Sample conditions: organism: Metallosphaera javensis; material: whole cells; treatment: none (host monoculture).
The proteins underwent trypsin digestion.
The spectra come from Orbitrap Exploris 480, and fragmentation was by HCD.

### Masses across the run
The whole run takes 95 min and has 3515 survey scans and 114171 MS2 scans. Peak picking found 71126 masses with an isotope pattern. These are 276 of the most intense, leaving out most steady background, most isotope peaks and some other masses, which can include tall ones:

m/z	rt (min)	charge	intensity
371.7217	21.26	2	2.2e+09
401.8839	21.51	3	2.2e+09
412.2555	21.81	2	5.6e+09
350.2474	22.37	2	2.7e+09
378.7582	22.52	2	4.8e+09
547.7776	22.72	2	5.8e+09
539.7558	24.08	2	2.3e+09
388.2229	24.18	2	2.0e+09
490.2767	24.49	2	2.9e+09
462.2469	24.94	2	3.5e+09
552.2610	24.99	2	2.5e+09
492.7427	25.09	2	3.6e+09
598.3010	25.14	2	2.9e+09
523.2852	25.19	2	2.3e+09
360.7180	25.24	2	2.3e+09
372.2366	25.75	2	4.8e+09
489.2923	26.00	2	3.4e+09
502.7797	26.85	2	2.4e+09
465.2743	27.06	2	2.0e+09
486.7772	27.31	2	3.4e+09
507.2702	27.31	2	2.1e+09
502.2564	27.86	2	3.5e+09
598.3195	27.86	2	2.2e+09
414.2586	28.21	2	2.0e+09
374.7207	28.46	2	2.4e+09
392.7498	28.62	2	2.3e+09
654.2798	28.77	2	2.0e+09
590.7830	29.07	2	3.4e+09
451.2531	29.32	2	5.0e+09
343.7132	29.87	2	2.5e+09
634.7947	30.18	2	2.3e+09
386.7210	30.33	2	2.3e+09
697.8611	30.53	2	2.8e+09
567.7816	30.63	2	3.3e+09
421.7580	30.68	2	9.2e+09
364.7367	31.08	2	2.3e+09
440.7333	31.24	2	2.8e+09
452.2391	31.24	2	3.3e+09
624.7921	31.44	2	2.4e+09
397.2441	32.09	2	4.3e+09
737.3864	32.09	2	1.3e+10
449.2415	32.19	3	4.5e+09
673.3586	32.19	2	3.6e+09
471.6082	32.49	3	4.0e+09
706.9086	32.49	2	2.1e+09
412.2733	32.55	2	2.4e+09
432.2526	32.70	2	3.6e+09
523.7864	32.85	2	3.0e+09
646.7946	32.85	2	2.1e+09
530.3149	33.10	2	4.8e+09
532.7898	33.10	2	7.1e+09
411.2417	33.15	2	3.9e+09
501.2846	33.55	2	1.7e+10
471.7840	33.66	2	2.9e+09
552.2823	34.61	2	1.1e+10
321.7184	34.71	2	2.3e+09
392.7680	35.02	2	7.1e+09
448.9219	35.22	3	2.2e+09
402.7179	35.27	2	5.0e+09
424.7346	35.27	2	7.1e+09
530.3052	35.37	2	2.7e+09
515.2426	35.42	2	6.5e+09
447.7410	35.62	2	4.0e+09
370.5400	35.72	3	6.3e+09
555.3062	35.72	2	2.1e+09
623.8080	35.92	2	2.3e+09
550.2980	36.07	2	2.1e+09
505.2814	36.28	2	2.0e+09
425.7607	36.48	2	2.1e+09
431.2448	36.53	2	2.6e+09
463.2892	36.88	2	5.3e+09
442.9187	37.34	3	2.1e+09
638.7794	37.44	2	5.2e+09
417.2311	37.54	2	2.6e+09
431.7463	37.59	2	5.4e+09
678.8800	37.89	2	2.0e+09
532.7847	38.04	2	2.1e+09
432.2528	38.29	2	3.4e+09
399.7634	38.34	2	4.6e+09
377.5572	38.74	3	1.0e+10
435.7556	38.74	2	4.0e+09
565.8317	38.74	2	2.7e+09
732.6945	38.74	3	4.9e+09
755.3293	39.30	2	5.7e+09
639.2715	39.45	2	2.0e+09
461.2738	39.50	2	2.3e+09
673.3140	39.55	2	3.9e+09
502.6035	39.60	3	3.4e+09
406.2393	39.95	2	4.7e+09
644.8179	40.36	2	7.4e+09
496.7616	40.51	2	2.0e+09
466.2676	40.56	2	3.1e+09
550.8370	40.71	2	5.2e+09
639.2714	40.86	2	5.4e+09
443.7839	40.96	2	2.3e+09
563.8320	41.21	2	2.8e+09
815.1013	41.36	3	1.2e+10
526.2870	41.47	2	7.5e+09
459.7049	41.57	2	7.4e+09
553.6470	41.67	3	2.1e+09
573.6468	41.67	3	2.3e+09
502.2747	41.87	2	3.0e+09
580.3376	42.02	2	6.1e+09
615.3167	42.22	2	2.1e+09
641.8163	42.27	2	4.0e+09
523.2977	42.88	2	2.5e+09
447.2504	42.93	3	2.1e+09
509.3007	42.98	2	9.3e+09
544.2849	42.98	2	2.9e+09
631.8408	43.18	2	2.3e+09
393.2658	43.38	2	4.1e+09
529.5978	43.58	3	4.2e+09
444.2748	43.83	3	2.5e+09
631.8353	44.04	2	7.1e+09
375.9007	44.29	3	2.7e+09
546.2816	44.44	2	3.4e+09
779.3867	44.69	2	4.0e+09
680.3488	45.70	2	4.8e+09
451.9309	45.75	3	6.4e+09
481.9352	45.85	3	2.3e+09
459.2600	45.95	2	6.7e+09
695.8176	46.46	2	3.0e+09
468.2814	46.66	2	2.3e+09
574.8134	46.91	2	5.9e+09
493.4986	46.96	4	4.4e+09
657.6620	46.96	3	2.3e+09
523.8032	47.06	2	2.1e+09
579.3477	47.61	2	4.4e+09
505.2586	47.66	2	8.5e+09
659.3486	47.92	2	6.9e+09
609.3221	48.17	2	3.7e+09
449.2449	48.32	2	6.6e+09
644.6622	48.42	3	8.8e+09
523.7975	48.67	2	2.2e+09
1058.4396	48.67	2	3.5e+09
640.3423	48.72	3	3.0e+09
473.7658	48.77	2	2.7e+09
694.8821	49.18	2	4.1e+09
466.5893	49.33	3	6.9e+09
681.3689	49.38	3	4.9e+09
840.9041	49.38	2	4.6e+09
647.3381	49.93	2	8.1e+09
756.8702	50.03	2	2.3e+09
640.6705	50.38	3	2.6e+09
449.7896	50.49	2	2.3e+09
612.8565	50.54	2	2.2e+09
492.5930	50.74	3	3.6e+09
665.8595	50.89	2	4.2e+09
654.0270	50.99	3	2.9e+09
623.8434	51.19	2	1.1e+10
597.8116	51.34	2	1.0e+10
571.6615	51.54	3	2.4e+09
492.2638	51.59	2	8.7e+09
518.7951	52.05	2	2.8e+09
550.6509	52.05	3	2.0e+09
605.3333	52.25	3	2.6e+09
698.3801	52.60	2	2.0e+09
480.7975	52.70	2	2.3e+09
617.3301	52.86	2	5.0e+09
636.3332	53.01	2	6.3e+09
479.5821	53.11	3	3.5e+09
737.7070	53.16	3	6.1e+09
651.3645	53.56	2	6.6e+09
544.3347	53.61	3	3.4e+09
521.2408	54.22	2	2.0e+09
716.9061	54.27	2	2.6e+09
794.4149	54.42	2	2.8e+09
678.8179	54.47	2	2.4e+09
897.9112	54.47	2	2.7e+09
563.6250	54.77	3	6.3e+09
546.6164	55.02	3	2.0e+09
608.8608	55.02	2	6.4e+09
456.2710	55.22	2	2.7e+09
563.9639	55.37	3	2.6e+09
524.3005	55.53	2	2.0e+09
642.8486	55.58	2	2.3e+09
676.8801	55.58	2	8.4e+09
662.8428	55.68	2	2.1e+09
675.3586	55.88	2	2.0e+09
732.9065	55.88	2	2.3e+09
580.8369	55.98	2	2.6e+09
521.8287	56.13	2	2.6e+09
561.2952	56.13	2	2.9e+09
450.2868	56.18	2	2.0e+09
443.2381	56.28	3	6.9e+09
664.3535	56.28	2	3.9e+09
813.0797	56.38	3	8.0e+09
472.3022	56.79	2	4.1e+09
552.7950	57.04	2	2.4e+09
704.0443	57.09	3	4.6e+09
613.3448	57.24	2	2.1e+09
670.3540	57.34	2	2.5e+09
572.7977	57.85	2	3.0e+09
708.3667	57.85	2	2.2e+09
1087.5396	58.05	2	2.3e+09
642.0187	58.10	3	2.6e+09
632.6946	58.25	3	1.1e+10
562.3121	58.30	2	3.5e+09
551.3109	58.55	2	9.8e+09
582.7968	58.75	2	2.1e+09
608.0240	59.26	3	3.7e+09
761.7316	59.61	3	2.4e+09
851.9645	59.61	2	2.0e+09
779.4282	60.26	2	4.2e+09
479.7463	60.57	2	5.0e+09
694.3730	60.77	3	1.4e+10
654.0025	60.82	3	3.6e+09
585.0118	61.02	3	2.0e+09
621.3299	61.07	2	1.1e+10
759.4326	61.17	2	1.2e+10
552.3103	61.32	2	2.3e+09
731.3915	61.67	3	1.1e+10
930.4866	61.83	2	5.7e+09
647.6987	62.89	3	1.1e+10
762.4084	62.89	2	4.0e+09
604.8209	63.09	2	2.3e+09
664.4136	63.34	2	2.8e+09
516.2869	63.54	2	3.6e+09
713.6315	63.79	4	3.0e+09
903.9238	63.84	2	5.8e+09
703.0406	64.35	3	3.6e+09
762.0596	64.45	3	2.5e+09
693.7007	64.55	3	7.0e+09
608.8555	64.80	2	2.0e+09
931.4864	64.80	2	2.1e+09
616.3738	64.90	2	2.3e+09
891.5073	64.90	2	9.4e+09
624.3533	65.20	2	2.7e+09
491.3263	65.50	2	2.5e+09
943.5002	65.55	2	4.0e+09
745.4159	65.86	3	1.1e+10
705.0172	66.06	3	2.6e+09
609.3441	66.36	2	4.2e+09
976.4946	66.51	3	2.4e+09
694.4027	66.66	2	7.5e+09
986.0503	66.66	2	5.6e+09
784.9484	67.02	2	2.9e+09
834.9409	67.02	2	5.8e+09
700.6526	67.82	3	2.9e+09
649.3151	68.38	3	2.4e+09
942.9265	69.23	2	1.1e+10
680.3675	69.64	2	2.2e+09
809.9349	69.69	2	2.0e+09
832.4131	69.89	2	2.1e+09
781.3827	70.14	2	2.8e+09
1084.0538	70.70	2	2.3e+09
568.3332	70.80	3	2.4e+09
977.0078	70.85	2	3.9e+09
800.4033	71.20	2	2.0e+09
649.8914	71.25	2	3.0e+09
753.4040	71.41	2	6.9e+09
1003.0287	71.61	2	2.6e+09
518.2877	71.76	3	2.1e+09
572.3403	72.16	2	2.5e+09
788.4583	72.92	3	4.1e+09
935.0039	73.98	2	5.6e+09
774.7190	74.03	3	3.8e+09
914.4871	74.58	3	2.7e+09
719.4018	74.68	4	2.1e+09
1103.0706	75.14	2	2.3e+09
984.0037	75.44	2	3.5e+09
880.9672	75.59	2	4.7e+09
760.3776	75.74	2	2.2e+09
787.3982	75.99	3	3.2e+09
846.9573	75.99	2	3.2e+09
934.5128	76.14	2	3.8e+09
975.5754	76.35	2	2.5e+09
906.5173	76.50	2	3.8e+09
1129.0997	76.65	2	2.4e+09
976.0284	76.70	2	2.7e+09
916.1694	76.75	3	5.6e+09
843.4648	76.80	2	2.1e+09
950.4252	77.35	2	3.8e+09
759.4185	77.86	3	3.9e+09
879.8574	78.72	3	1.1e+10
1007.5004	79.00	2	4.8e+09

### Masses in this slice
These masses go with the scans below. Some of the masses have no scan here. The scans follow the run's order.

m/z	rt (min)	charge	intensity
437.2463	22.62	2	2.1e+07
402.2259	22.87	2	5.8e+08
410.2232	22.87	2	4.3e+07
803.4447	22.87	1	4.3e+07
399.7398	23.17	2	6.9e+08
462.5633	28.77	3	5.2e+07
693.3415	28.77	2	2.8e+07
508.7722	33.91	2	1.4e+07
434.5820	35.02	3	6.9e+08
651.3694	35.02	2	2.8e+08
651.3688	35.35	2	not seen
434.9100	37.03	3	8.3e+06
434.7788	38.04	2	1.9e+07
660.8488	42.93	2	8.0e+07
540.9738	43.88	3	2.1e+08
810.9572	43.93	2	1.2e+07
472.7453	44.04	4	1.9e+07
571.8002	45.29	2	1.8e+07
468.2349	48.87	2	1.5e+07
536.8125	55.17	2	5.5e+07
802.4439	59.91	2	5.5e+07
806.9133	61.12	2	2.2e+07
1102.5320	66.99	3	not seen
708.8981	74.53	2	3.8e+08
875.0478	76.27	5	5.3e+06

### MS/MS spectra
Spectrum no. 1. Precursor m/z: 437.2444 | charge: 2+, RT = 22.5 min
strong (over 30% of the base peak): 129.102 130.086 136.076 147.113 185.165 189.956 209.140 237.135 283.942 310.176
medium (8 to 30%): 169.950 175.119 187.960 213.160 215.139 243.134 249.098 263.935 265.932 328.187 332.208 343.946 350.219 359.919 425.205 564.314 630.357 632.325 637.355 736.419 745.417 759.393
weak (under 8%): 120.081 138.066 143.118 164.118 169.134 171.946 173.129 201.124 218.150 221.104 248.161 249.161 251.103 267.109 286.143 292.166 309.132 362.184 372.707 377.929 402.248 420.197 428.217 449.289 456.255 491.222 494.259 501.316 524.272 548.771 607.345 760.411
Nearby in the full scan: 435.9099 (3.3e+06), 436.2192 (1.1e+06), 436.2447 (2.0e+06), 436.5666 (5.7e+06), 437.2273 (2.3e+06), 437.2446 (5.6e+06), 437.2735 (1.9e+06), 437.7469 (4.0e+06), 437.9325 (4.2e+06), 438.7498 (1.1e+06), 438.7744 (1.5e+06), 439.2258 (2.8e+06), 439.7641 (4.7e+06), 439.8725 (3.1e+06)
Explained peaks: 147.113 y1 +K, 310.176 y2 +Y, 425.205 y3 +D, 524.272 y4 +V, 637.355 y5 +I, 736.419 y6 +V, 237.135 b2 +HV, 350.219 b3 +I, 449.289 b4 +V, 564.314 b5 +D, 129.102 y1-H2O, 130.086 y1-NH3, 292.166 y2-H2O, 332.208 b3-H2O, 209.140 a2, 185.165 internal VI-CO, 213.160 internal VI, 328.187 internal IVD, 136.076 imm. Y
Peptide: HVIVDYK (confidence 99%)

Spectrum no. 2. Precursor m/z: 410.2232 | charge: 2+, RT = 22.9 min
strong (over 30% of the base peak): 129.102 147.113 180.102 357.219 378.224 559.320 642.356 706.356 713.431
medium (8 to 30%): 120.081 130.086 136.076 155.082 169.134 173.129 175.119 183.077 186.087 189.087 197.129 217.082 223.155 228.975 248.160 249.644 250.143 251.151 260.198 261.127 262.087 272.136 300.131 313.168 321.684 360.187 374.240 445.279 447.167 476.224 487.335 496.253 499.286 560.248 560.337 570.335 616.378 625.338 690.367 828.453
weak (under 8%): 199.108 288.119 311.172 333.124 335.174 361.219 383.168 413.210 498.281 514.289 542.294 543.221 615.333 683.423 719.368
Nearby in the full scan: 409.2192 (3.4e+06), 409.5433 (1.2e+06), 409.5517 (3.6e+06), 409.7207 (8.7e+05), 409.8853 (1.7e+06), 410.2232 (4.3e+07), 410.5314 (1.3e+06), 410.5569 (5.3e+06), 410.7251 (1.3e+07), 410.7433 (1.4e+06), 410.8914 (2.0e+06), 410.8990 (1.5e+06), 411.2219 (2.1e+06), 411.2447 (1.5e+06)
Explained peaks: 147.113 y1 +K, 260.198 y2 +I, 374.240 y3 +N, 445.279 y4 +A, 559.320 y5 +N, 706.356 y6 +M(+15.99), 261.127 b2 +IM(+15.99), 560.248 b5 +NAN, 129.102 y1-H2O, 130.086 y1-NH3, 542.294 y5-NH3, 642.356 y6-CH4SO, 197.129 b2-CH4SO, 311.172 b3-CH4SO, 496.253 b5-CH4SO, 543.221 b5-NH3, 378.224 precursor-CH4SO²⁺, 300.131 internal NAN, 333.124 internal M(+15.99)NA, 447.167 internal M(+15.99)NAN
Peptide: IM(+15.99)NANIK (confidence 99%)

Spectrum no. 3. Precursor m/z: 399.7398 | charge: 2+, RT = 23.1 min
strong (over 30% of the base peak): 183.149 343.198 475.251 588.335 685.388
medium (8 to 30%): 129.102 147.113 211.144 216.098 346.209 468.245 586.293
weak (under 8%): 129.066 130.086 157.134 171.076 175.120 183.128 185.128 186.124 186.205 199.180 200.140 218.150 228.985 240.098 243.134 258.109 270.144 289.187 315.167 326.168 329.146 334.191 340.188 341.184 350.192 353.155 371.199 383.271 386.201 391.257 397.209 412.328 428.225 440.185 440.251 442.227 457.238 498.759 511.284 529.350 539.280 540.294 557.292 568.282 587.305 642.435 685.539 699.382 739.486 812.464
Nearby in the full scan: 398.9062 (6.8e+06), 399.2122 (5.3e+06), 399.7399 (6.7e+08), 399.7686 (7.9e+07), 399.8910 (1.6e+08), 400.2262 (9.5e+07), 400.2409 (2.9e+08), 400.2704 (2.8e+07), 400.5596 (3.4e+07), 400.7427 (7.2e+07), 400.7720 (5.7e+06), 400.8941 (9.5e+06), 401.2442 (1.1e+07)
Explained peaks: 147.113 y1 +K, 218.150 y2 +A, 289.187 y3 +A, 346.209 y4 +G, 475.251 y5 +E, 588.335 y6 +I, 685.388 y7 +P, 343.198 y7²⁺, 211.144 b2 +IP, 129.102 y1-H2O, 130.086 y1-NH3, 200.140 y2-H2O, 457.238 y5-H2O, 334.191 y7-H2O²⁺, 183.149 a2, 129.066 internal GA, 240.098 internal EGA-H2O, 243.134 internal IE, 258.109 internal EGA, 329.146 internal EGAA, 340.188 internal PIE, 397.209 internal PIEG, 468.245 internal PIEGA, 539.280 internal PIEGAA
Peptide: IPIEGAAK (confidence 99%)
Looks chimeric with: TNVAIIGTGHSK [z=3] - 216.098 b2, 315.167 b3, 386.201 b4, 428.225 y4, 586.293 y6, 699.382 y7, 812.464 y8

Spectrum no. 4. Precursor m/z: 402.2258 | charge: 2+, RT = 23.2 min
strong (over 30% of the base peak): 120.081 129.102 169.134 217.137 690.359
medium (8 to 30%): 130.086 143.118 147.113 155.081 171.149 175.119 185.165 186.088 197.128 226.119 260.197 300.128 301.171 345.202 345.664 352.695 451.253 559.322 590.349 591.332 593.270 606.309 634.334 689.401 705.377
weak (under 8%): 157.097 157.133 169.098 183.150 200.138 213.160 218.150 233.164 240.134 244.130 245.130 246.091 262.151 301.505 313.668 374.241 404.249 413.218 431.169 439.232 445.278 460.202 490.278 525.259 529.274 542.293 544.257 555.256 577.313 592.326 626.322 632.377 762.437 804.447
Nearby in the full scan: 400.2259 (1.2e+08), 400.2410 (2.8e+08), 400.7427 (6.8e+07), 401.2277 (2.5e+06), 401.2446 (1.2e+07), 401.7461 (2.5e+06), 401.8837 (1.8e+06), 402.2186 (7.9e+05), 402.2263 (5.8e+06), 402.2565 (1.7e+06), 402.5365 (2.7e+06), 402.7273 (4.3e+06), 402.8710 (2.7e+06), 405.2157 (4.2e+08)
Against scan 2, the neutral mass is about 15.99 Da lighter. Recurring here: scan 2's y1, y2, y3, y4 and y5. Shifted by that mass: that scan's b2 to 245.130, b5 to 544.257, y6 to 690.359.
Explained peaks: 147.113 y1 +K, 260.197 y2 +I, 374.241 y3 +N, 445.278 y4 +A, 559.322 y5 +N, 690.359 y6 +M, 245.130 b2 +IM, 544.257 b5 +NAN, 129.102 y1-H2O, 130.086 y1-NH3, 542.293 y5-NH3, 217.137 a2
Peptide: IMNANIK (confidence 99%)

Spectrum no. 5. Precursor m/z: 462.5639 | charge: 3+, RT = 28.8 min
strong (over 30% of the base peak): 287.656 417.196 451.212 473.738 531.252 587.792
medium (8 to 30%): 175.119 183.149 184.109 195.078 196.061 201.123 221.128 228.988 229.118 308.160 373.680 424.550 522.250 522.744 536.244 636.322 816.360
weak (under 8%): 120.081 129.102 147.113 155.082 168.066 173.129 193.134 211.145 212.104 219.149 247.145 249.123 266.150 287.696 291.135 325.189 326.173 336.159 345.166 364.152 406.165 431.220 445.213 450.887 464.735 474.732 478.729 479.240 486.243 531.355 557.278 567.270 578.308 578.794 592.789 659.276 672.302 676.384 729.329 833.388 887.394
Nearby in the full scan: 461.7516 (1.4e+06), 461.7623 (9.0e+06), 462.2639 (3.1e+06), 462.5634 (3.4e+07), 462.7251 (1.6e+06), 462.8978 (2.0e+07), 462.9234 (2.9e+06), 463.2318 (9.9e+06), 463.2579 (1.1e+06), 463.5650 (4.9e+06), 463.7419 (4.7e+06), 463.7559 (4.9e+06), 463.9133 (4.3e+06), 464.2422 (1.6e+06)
Explained peaks: 175.119 y1 +R, 287.656 y5²⁺, 345.166 y6²⁺ +D, 373.680 y7²⁺ +G, 833.388 y8 +S, 417.196 y8²⁺, 473.738 y9²⁺ +L, 531.252 y10²⁺ +D, 587.792 y11²⁺ +L, 636.322 y12²⁺ +P, 424.550 y12³⁺, 212.104 b2 +NP, 325.189 b3 +L, 486.243 y4-NH3, 557.278 y5-NH3, 672.302 y6-NH3, 729.329 y7-NH3, 816.360 y8-NH3, 464.735 y9-H2O²⁺, 522.250 y10-H2O²⁺, 522.744 y10-NH3²⁺, 578.794 y11-H2O²⁺, 195.078 b2-NH3, 308.160 b3-NH3, 184.109 a2, 173.129 internal LS-CO, 183.149 internal PL-CO, 201.123 internal LS, 211.145 internal PL, 229.118 internal LD, 326.173 internal PLD
Peptide: NPLDLSGDAGRDR (confidence 99%)

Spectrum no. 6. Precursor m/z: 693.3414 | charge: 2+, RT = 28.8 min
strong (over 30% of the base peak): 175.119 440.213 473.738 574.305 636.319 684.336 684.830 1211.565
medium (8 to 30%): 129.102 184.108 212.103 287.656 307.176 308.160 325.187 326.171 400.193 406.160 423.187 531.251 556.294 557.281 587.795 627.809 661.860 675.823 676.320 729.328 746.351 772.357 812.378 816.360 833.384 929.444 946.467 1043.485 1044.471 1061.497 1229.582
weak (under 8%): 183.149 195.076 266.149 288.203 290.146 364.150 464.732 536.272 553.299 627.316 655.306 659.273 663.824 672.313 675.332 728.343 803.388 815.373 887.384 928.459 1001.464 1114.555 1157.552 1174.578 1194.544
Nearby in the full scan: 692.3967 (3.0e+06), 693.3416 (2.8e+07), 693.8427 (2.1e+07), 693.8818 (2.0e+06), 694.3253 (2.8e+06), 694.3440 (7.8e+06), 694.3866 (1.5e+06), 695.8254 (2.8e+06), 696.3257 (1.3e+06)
The same neutral mass as scan 5, at another charge and at about the same time. Shared peaks include scan 5's b2, b3, y1, y8, y9²⁺, y10²⁺, y11²⁺ and y12²⁺.
Explained peaks: 175.119 y1 +R, 290.146 y2 +D, 574.305 y5 +AGR, 746.351 y7 +GD, 833.384 y8 +S, 946.467 y9 +L, 473.738 y9²⁺, 1061.497 y10 +D, 531.251 y10²⁺, 1174.578 y11 +L, 587.795 y11²⁺, 636.319 y12²⁺ +P, 212.103 b2 +NP, 325.187 b3 +L, 440.213 b4 +D, 553.299 b5 +L, 812.378 b8 +SGD, 1211.565 b12, 556.294 y5-H2O, 557.281 y5-NH3, 728.343 y7-H2O, 729.328 y7-NH3, 815.373 y8-H2O, 816.360 y8-NH3, 928.459 y9-H2O, 929.444 y9-NH3, 464.732 y9-H2O²⁺, 1043.485 y10-H2O, 1044.471 y10-NH3, 1157.552 y11-NH3, 627.316 y12-H2O²⁺, 627.809 y12-NH3²⁺, 195.076 b2-NH3, 307.176 b3-H2O, 308.160 b3-NH3, 423.187 b4-NH3, 536.272 b5-NH3, 1194.544 b12-NH3, 184.108 a2, 684.336 precursor-H2O²⁺, 684.830 precursor-NH3²⁺, 326.171 internal PLD, 400.193 internal DAGR
Peptide: NPLDLSGDAGRDR (confidence 99%)

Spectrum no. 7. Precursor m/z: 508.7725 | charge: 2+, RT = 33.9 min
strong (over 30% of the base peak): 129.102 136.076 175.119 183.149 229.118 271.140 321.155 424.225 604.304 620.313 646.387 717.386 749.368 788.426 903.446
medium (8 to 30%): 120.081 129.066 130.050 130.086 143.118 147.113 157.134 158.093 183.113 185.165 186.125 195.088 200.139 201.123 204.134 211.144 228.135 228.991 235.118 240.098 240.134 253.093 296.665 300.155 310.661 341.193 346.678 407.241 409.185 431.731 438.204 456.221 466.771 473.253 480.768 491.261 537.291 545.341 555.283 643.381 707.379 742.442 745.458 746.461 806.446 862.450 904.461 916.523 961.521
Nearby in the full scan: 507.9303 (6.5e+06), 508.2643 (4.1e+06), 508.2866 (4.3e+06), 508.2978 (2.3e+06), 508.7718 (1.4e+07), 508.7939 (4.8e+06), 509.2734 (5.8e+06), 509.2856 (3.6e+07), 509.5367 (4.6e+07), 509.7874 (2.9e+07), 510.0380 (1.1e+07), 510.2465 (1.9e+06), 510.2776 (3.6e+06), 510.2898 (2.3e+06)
Explained peaks: 175.119 y1 +R, 604.304 y5, 717.386 y6 +L, 788.426 y7 +A, 903.446 y8 +D, 229.118 b2 +LD, 300.155 b3 +A, 158.093 y1-NH3, 201.123 a2
Peptide: LDALSEVNR (confidence 99%)

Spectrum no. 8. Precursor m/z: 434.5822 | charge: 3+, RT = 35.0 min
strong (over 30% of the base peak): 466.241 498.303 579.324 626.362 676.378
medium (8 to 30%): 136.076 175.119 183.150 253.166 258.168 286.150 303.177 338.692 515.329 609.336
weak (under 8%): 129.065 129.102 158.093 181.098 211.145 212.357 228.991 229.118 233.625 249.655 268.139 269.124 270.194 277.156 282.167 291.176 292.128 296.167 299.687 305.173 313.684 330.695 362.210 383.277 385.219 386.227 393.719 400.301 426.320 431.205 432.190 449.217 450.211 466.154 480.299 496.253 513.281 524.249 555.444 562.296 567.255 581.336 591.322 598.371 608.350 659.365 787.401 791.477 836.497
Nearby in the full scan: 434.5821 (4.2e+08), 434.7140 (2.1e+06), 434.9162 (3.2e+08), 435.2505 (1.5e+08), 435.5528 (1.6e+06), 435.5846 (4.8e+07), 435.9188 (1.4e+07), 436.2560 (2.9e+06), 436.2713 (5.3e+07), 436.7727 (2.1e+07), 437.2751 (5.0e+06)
Explained peaks: 175.119 y1 +R, 303.177 y2 +Q, 466.241 y3 +Y, 233.625 y3²⁺, 579.324 y4 +L, 676.378 y5 +P, 338.692 y5²⁺, 270.194 b2 +LR, 383.277 b3 +L, 498.303 b4 +D, 249.655 b4²⁺, 626.362 b5 +Q, 313.684 b5²⁺, 362.210 b6²⁺ +P, 836.497 b7 +L, 158.093 y1-NH3, 286.150 y2-NH3, 449.217 y3-NH3, 562.296 y4-NH3, 253.166 b2-NH3, 608.350 b5-H2O, 609.336 b5-NH3, 305.173 b5-NH3²⁺, 598.371 a5, 183.150 internal PL-CO, 211.145 internal PL, 229.118 internal LD, 277.156 internal LY, 292.128 internal YQ, 385.219 internal RLD, 513.281 internal RLDQ, 136.076 imm. Y
Peptide: LRLDQPLYQR (confidence 99%)

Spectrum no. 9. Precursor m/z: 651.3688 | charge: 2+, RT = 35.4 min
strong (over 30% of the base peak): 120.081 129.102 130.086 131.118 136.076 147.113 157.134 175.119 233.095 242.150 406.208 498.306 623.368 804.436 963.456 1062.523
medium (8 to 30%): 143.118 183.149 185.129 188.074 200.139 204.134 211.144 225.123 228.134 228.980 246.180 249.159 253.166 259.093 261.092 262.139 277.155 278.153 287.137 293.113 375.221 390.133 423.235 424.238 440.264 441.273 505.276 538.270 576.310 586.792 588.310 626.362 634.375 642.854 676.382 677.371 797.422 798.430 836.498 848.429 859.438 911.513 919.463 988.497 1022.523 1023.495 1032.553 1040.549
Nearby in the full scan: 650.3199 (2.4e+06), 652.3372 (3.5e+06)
Same neutral mass as scan 8, at another charge and at about the same time. Shared peaks include that scan's b4, b5, b7, y1 and y5.
Explained peaks: 175.119 y1 +R, 676.382 y5, 804.436 y6 +Q, 919.463 y7 +D, 1032.553 y8 +L, 498.306 b4, 626.362 b5 +Q, 836.498 b7 +PL, 253.166 b2-NH3, 642.854 precursor-NH3²⁺, 136.076 imm. Y
Peptide: LRLDQPLYQR (confidence 99%)
Looks chimeric with: IQVDGNTAVAMGK [z=2] - 147.113 y1, 204.134 y2, 242.150 b2, 505.276 y5, 848.429 y9, 963.456 y10, 1062.523 y11

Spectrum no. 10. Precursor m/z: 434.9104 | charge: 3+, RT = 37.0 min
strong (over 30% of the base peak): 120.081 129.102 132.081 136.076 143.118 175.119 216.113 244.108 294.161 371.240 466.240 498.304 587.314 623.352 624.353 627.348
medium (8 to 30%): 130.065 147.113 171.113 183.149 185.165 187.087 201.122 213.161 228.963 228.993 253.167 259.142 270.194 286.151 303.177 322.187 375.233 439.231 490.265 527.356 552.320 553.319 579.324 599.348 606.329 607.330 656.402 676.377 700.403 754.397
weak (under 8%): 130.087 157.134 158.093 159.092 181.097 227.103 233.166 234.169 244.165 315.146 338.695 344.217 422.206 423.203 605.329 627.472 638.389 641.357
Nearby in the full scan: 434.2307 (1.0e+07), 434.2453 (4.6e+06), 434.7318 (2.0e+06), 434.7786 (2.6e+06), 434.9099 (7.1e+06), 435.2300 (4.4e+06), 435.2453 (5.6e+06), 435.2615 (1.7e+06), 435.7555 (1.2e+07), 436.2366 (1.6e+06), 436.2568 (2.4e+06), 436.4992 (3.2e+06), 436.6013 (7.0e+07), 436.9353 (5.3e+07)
Compared with scan 8, this peptide measures about 0.98 Da heavier. Shared peaks include scan 8's b2, b4, y1, y2, y3, y4, y5 and y5²⁺. Shifted by that mass: scan 8's b5 to 627.348.
Explained peaks: 175.119 y1 +R, 303.177 y2 +Q, 466.240 y3 +Y, 579.324 y4 +L, 676.377 y5 +P, 338.695 y5²⁺, 270.194 b2 +LR, 498.304 b4 +LD, 627.348 b5 +Q(+0.98), 158.093 y1-NH3, 286.151 y2-NH3, 253.167 b2-NH3, 599.348 a5, 136.076 imm. Y
Peptide: LRLDQ(+0.98)PLYQR (confidence 99%)

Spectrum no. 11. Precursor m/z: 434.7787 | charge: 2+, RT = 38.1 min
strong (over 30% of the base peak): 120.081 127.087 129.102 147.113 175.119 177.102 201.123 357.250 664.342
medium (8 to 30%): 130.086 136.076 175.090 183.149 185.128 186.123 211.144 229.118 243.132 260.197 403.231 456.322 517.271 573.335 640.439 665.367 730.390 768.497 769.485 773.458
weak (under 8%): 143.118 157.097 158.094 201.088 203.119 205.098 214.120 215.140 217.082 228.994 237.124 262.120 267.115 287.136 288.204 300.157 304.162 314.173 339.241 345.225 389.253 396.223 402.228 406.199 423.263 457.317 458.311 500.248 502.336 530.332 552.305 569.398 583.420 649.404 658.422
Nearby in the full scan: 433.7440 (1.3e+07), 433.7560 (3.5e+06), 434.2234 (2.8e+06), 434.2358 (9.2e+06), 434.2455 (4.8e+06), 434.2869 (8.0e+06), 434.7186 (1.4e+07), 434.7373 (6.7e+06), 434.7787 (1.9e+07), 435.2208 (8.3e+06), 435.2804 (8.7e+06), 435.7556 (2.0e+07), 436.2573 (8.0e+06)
Explained peaks: 147.113 y1 +K, 260.197 y2 +L, 357.250 y3 +P, 456.322 y4 +V, 569.398 y5 +I, 640.439 y6 +A, 769.485 y7 +E, 229.118 b2 +VE, 300.157 b3 +A, 129.102 y1-H2O, 130.086 y1-NH3, 339.241 y3-H2O, 201.123 a2, 314.173 internal EAI
Peptide: VEAIVPLK (confidence 99%)

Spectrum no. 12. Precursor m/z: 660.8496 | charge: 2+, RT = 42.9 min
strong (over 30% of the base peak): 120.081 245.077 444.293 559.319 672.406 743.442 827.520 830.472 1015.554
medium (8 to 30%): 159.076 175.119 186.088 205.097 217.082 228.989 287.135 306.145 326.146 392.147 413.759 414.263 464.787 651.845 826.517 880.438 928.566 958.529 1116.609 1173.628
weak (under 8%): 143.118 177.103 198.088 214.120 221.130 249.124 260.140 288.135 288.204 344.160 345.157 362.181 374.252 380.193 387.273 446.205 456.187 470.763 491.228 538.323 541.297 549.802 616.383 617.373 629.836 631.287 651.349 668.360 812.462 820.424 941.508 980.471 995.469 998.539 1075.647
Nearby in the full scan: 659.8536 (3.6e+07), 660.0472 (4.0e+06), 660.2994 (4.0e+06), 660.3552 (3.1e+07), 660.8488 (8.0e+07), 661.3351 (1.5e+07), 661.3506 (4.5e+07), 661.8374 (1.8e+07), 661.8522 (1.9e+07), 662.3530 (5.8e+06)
Explained peaks: 175.119 y1 +R, 288.204 y2 +L, 387.273 y3 +V, 444.293 y4 +G, 559.319 y5 +D, 672.406 y6 +I, 743.442 y7 +A, 830.472 y8 +S, 958.529 y9 +Q, 1015.554 y10 +G, 1116.609 y11 +T, 1173.628 y12 +G, 205.097 b2 +FG, 306.145 b3 +T, 491.228 b5 +GQ, 812.462 y8-H2O, 941.508 y9-NH3, 470.763 y9-H2O²⁺, 998.539 y10-NH3, 549.802 y11-H2O²⁺, 288.135 b3-H2O, 345.157 b4-H2O, 631.287 b7-H2O, 177.103 a2, 651.845 precursor-H2O²⁺, 159.076 internal GT, 186.088 internal GQ, 287.135 internal TGQ, 344.160 internal GTGQ, 120.081 imm. F
Peptide: FGTGQSAIDGVLR (confidence 99%)

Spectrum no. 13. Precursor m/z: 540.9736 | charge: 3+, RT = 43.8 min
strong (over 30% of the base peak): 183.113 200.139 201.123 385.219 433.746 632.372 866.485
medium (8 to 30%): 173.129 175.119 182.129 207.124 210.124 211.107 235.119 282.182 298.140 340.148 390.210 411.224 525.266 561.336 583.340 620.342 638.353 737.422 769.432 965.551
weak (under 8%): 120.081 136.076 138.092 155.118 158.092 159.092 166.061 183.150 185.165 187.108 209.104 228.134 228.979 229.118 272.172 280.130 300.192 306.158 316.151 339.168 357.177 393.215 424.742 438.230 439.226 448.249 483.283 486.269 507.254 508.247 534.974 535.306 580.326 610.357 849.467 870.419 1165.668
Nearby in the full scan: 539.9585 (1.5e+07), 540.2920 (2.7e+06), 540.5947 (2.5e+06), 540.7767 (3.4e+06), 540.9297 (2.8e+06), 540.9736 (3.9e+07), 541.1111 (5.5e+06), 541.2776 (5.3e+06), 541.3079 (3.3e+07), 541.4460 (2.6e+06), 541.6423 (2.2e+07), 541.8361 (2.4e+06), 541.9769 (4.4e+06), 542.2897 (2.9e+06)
Explained peaks: 175.119 y1 +R, 448.249 y4 +SSV, 561.336 y5 +I, 632.372 y6 +A, 769.432 y7 +H, 385.219 y7²⁺, 866.485 y8 +P, 433.746 y8²⁺, 965.551 y9 +V, 483.283 y9²⁺, 1165.668 y11 +SI, 583.340 y11²⁺, 228.134 b2 +QV, 357.177 b3 +E, 158.092 y1-NH3, 424.742 y8-H2O²⁺, 210.124 b2-H2O, 211.107 b2-NH3, 339.168 b3-H2O, 340.148 b3-NH3, 525.266 b5-H2O, 638.353 b6-H2O, 737.422 b7-H2O, 486.269 b9-H2O²⁺, 200.139 a2, 534.974 precursor-H2O³⁺, 173.129 internal SI-CO, 183.113 internal SI-H2O, 187.108 internal VS, 201.123 internal SI, 207.124 internal PH-CO, 209.104 internal HA, 229.118 internal VE, 235.119 internal PH, 282.182 internal VSI-H2O, 298.140 internal EVS-H2O, 300.192 internal VSI, 306.158 internal PHA, 316.151 internal EVS, 535.306 precursor-H2O³⁺ 13C
Peptide: QVEVSIVPHAISSVR (confidence 99%)

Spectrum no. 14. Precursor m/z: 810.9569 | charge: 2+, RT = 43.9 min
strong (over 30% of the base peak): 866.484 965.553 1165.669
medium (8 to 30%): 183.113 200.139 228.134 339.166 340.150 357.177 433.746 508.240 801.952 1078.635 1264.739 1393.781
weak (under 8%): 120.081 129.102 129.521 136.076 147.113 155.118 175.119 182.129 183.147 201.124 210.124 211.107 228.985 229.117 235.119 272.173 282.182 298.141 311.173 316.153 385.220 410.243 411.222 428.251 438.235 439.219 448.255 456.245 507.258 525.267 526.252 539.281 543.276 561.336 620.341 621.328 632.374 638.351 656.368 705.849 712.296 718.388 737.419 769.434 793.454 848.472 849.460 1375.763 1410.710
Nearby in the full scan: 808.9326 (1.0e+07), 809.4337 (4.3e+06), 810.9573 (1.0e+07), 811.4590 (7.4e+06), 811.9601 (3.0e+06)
The same neutral mass as scan 13, at another charge and at about the same time. Recurring here: scan 13's y5, y6, y7, y7²⁺, y8, y8²⁺, y9 and y11.
Explained peaks: 175.119 y1 +R, 448.255 y4 +SSV, 561.336 y5 +I, 632.374 y6 +A, 769.434 y7 +H, 385.220 y7²⁺, 866.484 y8 +P, 433.746 y8²⁺, 965.553 y9 +V, 1078.635 y10 +I, 1165.669 y11 +S, 1264.739 y12 +V, 1393.781 y13 +E, 228.134 b2 +QV, 357.177 b3 +E, 456.245 b4 +V, 543.276 b5 +S, 656.368 b6 +I, 848.472 y8-H2O, 849.460 y8-NH3, 1375.763 y13-H2O, 210.124 b2-H2O, 211.107 b2-NH3, 339.166 b3-H2O, 340.150 b3-NH3, 438.235 b4-H2O, 439.219 b4-NH3, 525.267 b5-H2O, 526.252 b5-NH3, 638.351 b6-H2O, 737.419 b7-H2O, 200.139 a2, 428.251 a4, 801.952 precursor-H2O²⁺, 183.113 internal SI-H2O, 201.124 internal SI, 229.117 internal VE, 235.119 internal PH, 298.141 internal EVS-H2O, 316.153 internal EVS
Peptide: QVEVSIVPHAISSVR (confidence 99%)

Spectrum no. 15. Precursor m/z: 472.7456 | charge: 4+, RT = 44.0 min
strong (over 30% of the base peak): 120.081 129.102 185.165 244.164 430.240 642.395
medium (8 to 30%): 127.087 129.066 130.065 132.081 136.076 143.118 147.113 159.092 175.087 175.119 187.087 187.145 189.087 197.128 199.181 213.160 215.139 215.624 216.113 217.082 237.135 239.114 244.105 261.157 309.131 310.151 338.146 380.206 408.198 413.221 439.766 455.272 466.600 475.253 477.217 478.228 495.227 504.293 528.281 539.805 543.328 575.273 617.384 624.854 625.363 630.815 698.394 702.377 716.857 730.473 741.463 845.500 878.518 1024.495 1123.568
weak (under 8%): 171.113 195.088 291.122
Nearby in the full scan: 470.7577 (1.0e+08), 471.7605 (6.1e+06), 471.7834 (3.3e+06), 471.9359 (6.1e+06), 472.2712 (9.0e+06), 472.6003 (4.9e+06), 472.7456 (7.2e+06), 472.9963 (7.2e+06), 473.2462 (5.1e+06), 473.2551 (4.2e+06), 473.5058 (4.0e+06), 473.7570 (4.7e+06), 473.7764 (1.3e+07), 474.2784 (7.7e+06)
Explained peaks: 147.113 y1 +K, 261.157 y2 +N, 1024.495 y8, 1123.568 y9 +V, 630.815 y10²⁺ +H, 716.857 y12²⁺ +TA, 213.160 b2 +VI, 129.102 y1-H2O, 185.165 a2, 136.076 imm. Y, 159.092 imm. W
Peptide: VIGWTAHVDEYLKDNK (confidence 90%)
Looks chimeric with: HGNVSFGIAEHVVIPGTR [z=4] - 175.119 y1, 195.088 b2, 309.131 b3, 408.198 b4, 430.240 y4, 543.328 y5, 642.395 y6, 741.463 y7, 878.518 y8

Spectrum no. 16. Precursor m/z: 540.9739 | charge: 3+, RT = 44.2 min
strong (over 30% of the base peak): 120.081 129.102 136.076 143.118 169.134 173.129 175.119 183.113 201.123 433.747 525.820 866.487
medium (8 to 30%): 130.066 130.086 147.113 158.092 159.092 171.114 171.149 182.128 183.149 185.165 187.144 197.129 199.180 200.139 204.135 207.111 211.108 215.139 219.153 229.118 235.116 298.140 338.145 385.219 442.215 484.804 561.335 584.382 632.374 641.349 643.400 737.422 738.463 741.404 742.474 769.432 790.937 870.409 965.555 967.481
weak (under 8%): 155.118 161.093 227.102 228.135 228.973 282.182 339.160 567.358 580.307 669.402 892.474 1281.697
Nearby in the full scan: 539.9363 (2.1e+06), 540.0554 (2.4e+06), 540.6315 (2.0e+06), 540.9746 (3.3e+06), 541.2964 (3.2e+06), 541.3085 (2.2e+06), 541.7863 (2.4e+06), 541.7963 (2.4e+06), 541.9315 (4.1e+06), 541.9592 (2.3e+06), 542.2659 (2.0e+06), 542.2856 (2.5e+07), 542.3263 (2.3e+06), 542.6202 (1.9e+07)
Same neutral mass as scan 14, at another charge and at about the same time. Recurring here: that scan's y1, y5, y6, y7, y7²⁺, y8, y8²⁺ and y9.
Explained peaks: 175.119 y1 +R, 561.335 y5, 632.374 y6 +A, 769.432 y7 +H, 385.219 y7²⁺, 866.487 y8 +P, 433.747 y8²⁺, 965.555 y9 +V, 228.135 b2 +QV, 158.092 y1-NH3, 211.108 b2-NH3, 737.422 b7-H2O, 200.139 a2
Peptide: QVEVSIVPHAISSVR (confidence 99%)

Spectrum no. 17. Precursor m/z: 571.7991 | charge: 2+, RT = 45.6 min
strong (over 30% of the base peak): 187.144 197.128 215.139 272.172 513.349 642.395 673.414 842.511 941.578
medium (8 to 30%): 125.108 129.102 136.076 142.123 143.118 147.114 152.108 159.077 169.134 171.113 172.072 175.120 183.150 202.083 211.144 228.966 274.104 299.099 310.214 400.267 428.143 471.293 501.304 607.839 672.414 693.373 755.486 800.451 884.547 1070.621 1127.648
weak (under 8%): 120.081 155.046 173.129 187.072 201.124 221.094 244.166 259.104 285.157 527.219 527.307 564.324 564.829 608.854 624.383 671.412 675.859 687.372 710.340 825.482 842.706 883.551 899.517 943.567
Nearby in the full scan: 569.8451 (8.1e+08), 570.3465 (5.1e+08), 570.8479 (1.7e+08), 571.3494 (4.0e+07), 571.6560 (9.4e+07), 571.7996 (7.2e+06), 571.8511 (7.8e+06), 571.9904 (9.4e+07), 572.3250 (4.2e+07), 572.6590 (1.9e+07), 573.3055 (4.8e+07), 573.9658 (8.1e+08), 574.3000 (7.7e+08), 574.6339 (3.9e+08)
Explained peaks: -
Peptide: unassigned

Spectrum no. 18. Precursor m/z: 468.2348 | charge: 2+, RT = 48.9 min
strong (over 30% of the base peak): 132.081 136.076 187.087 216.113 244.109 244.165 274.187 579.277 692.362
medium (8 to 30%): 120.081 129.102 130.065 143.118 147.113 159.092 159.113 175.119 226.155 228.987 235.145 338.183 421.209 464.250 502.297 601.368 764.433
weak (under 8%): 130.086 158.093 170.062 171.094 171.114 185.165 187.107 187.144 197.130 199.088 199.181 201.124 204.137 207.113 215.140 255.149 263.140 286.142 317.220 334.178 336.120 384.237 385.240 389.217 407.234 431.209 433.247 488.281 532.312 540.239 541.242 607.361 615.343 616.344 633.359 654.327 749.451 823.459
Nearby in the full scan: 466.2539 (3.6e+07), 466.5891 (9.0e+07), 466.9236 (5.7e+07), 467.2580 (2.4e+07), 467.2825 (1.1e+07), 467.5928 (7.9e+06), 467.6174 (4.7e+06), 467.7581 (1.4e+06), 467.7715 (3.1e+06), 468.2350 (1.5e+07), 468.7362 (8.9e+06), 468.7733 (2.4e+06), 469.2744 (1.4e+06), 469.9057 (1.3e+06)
Explained peaks: 147.113 y1 +K, 244.165 y2 +P, 407.234 y3 +Y, 464.250 y4 +G, 579.277 y5 +D, 692.362 y6 +L, 244.109 b2 +GW, 129.102 y1-H2O, 130.086 y1-NH3, 226.155 y2-H2O, 389.217 y3-H2O, 431.209 y7-NH3²⁺, 216.113 a2, 286.142 internal LDG, 336.120 internal DGY, 136.076 imm. Y, 159.092 imm. W
Peptide: GWLDGYPK (confidence 99%)

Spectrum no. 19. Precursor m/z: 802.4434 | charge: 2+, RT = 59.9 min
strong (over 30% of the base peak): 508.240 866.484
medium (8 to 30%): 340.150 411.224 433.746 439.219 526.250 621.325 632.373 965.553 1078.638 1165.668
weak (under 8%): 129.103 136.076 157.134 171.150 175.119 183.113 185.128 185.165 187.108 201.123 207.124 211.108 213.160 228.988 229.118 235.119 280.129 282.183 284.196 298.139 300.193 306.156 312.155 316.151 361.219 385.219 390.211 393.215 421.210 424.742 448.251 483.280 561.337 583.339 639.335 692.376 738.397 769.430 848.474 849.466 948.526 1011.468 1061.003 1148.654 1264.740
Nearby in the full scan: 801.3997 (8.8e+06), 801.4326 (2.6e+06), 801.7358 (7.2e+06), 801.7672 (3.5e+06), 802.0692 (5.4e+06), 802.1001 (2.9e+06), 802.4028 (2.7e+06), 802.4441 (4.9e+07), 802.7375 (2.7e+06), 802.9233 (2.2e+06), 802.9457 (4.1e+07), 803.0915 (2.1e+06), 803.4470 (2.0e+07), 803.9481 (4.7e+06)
Against scan 13, the neutral mass is about 17.03 Da lighter. Recurring here: that scan's y7, y7²⁺, y8, y8²⁺, y9, y9²⁺, y11 and y11²⁺. Shifted by that mass: scan 13's b2 to 211.108, b3 to 340.150.
Explained peaks: 175.119 y1 +R, 361.219 y3 +SV, 448.251 y4 +S, 561.337 y5 +I, 632.373 y6 +A, 769.430 y7 +H, 385.219 y7²⁺, 866.484 y8 +P, 433.746 y8²⁺, 965.553 y9 +V, 483.280 y9²⁺, 1078.638 y10 +I, 1165.668 y11 +S, 583.339 y11²⁺, 1264.740 y12 +V, 211.108 b2 +(-17.03)-QV, 340.150 b3 +E, 439.219 b4 +V, 526.250 b5 +S, 639.335 b6 +I, 738.397 b7 +V, 848.474 y8-H2O, 849.466 y8-NH3, 424.742 y8-H2O²⁺, 948.526 y9-NH3, 421.210 b4-H2O, 508.240 b5-H2O, 621.325 b6-H2O, 183.113 a2, 312.155 a3, 411.224 a4, 157.134 internal AI-CO, 185.128 internal AI, 185.165 internal IV-CO, 187.108 internal VS, 201.123 internal SI, 207.124 internal PH-CO, 213.160 internal IV, 229.118 internal VE, 235.119 internal PH, 282.183 internal VSI-H2O, 298.139 internal EVS-H2O, 300.193 internal VSI, 306.156 internal PHA, 316.151 internal EVS
Peptide: (-17.03)-QVEVSIVPHAISSVR (confidence 99%)

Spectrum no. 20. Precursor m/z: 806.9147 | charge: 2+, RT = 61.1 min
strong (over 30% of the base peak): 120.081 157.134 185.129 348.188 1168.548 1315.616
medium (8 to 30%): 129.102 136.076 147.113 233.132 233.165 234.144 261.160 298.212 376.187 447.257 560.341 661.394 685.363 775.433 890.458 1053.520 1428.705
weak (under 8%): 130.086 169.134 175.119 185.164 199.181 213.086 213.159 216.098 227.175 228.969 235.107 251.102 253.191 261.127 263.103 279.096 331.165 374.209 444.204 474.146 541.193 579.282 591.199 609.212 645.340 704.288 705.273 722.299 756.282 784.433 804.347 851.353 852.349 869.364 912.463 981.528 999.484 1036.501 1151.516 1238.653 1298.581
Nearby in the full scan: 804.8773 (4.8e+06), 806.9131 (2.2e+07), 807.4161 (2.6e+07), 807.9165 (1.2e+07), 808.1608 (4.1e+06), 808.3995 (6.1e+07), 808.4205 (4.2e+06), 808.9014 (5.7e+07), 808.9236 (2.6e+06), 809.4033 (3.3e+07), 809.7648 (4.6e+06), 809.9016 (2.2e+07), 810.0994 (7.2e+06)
Explained peaks: 147.113 y1 +K, 234.144 y2 +S, 348.188 y3 +N, 447.257 y4 +V, 560.341 y5 +L, 661.394 y6 +T, 775.433 y7 +N, 890.458 y8 +D, 1053.520 y9 +Y, 1168.548 y10 +D, 1315.616 y11 +F, 1428.705 y12 +L, 185.129 b2 +AI, 298.212 b3 +L, 129.102 y1-H2O, 130.086 y1-NH3, 331.165 y3-NH3, 1036.501 y9-NH3, 1151.516 y10-NH3, 1298.581 y11-NH3, 157.134 a2, 185.164 internal LV-CO, 199.181 internal IL-CO, 213.159 internal LV, 216.098 internal NT, 227.175 internal IL, 233.165 internal LF-CO, 235.107 internal FD-CO, 251.102 internal DY-CO, 261.160 internal LF, 263.103 internal FD, 279.096 internal DY, 376.187 internal LFD, 541.193 internal FDYD, 120.081 imm. F, 136.076 imm. Y
Peptide: AILFDYDNTLVNSK (confidence 99%)

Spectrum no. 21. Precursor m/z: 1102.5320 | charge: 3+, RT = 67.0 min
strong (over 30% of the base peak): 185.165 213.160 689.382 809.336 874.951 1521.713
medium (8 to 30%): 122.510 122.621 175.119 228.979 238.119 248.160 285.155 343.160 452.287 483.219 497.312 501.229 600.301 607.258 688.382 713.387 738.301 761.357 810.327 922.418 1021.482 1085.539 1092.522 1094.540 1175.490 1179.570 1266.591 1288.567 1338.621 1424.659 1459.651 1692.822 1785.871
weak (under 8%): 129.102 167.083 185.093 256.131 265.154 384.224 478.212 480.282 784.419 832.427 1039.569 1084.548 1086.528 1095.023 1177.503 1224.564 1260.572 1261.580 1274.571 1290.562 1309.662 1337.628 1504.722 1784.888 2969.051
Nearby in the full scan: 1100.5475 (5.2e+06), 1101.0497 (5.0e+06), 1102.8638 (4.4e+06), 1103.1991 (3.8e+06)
Explained peaks: 248.160 y2 +TK, 478.212 y4 +DD, 607.258 y5 +E, 738.301 y6 +M, 809.336 y7 +A, 922.418 y8 +I, 1021.482 y9 +V, 1092.522 y10 +A, 1179.570 y11 +S, 1266.591 y12 +S, 1337.628 y13 +A, 1424.659 y14 +S, 1521.713 y15 +P, 761.357 y15²⁺, 213.160 b2 +VI, 129.102 y1-H2O, 480.282 b5-H2O, 185.165 a2, 167.083 internal PS-H2O, 185.093 internal PS, 238.119 internal PSA-H2O, 256.131 internal PSA, 343.160 internal PSAS, 501.229 internal PSASSA, 1338.621 y13 13C
Peptide: VILGN(+0.98)PEDEKDLMSAGIPSASSAVIAMEDDTK selected as M+1 (confidence 50%); else VILGNPEDEKDLMSAGIPSASSAVIAMEDDTK selected as M+2 (confidence 40%)
The 1 Da shift has two readings: isotope or deamidation.

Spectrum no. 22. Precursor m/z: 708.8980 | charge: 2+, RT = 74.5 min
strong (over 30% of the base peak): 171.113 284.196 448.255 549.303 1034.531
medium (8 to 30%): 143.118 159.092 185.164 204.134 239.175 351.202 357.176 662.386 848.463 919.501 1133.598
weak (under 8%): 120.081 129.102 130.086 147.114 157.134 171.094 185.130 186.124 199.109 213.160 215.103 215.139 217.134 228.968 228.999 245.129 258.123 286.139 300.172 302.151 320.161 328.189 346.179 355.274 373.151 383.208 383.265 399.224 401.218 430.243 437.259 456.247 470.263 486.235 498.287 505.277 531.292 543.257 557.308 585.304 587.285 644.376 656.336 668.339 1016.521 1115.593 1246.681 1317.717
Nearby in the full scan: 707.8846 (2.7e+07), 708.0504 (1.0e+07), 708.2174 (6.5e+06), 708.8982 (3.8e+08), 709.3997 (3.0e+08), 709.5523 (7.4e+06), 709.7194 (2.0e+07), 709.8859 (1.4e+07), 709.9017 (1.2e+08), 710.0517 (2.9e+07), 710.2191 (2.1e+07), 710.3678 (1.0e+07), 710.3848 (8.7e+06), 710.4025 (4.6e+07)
Explained peaks: -
Peptide: no peptide assigned

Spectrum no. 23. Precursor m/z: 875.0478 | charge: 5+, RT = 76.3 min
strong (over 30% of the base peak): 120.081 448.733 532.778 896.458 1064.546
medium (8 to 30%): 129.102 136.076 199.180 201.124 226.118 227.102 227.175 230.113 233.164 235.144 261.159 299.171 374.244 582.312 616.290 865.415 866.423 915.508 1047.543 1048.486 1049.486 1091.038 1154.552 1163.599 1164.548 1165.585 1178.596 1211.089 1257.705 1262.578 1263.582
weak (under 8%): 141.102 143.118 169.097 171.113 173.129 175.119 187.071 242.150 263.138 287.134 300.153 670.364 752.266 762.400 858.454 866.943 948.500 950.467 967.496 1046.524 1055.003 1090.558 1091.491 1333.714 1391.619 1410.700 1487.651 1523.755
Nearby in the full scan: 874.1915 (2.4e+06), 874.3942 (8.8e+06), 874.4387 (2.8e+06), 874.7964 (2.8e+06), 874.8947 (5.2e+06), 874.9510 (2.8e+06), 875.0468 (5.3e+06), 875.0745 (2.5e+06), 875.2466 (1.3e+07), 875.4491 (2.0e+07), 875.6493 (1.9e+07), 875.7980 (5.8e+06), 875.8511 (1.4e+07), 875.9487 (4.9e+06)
Explained peaks: 175.119 y1 +R, 670.364 y6, 896.458 y8 +PE, 448.733 y8²⁺, 967.496 y9 +A, 1064.546 y10 +P, 532.778 y10²⁺, 582.312 y11²⁺ +V, 1333.714 y13 +GI, 187.071 b2 +EG, 300.153 b3 +I, 1262.578 b10, 1391.619 b11 +E, 1055.003 b17²⁺, 1154.552 b19²⁺ +AQ, 1211.089 b20²⁺ +I, 950.467 y9-NH3, 141.102 internal PA-CO, 143.118 internal GI-CO, 169.097 internal PA, 171.113 internal GI, 227.102 internal PE, 230.113 internal QT, 233.164 internal IF-CO, 242.150 internal QI, 261.159 internal IF, 287.134 internal TQG, 299.171 internal QGI, 374.244 internal IFL, 120.081 imm. F, 136.076 imm. Y, 1263.582 b10 13C
Peptide: EGIVDWREYNEKEIFEAAQIFLQTQGIVPAPESSHAIR (confidence 90%)

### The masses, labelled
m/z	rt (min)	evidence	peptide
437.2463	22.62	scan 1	HVIVDYK
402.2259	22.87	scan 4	IMNANIK
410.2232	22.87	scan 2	IM(+15.99)NANIK
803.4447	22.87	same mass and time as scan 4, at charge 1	IMNANIK
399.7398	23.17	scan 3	IPIEGAAK
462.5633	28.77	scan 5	NPLDLSGDAGRDR
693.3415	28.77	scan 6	NPLDLSGDAGRDR
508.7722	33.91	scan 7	LDALSEVNR
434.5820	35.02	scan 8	LRLDQPLYQR
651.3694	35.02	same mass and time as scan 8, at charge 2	LRLDQPLYQR
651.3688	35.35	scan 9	LRLDQPLYQR
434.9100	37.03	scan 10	LRLDQ(+0.98)PLYQR
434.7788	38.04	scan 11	VEAIVPLK
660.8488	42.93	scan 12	FGTGQSAIDGVLR
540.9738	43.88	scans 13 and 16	QVEVSIVPHAISSVR
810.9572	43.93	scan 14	QVEVSIVPHAISSVR
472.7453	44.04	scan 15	VIGWTAHVDEYLKDNK
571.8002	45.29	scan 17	unlabelled
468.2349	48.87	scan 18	GWLDGYPK
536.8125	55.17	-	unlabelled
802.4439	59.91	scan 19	(-17.03)-QVEVSIVPHAISSVR
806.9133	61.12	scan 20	AILFDYDNTLVNSK
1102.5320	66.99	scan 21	VILGN(+0.98)PEDEKDLMSAGIPSASSAVIAMEDDTK selected as M+1 (uncertain)
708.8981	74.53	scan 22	unlabelled
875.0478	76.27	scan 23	EGIVDWREYNEKEIFEAAQIFLQTQGIVPAPESSHAIR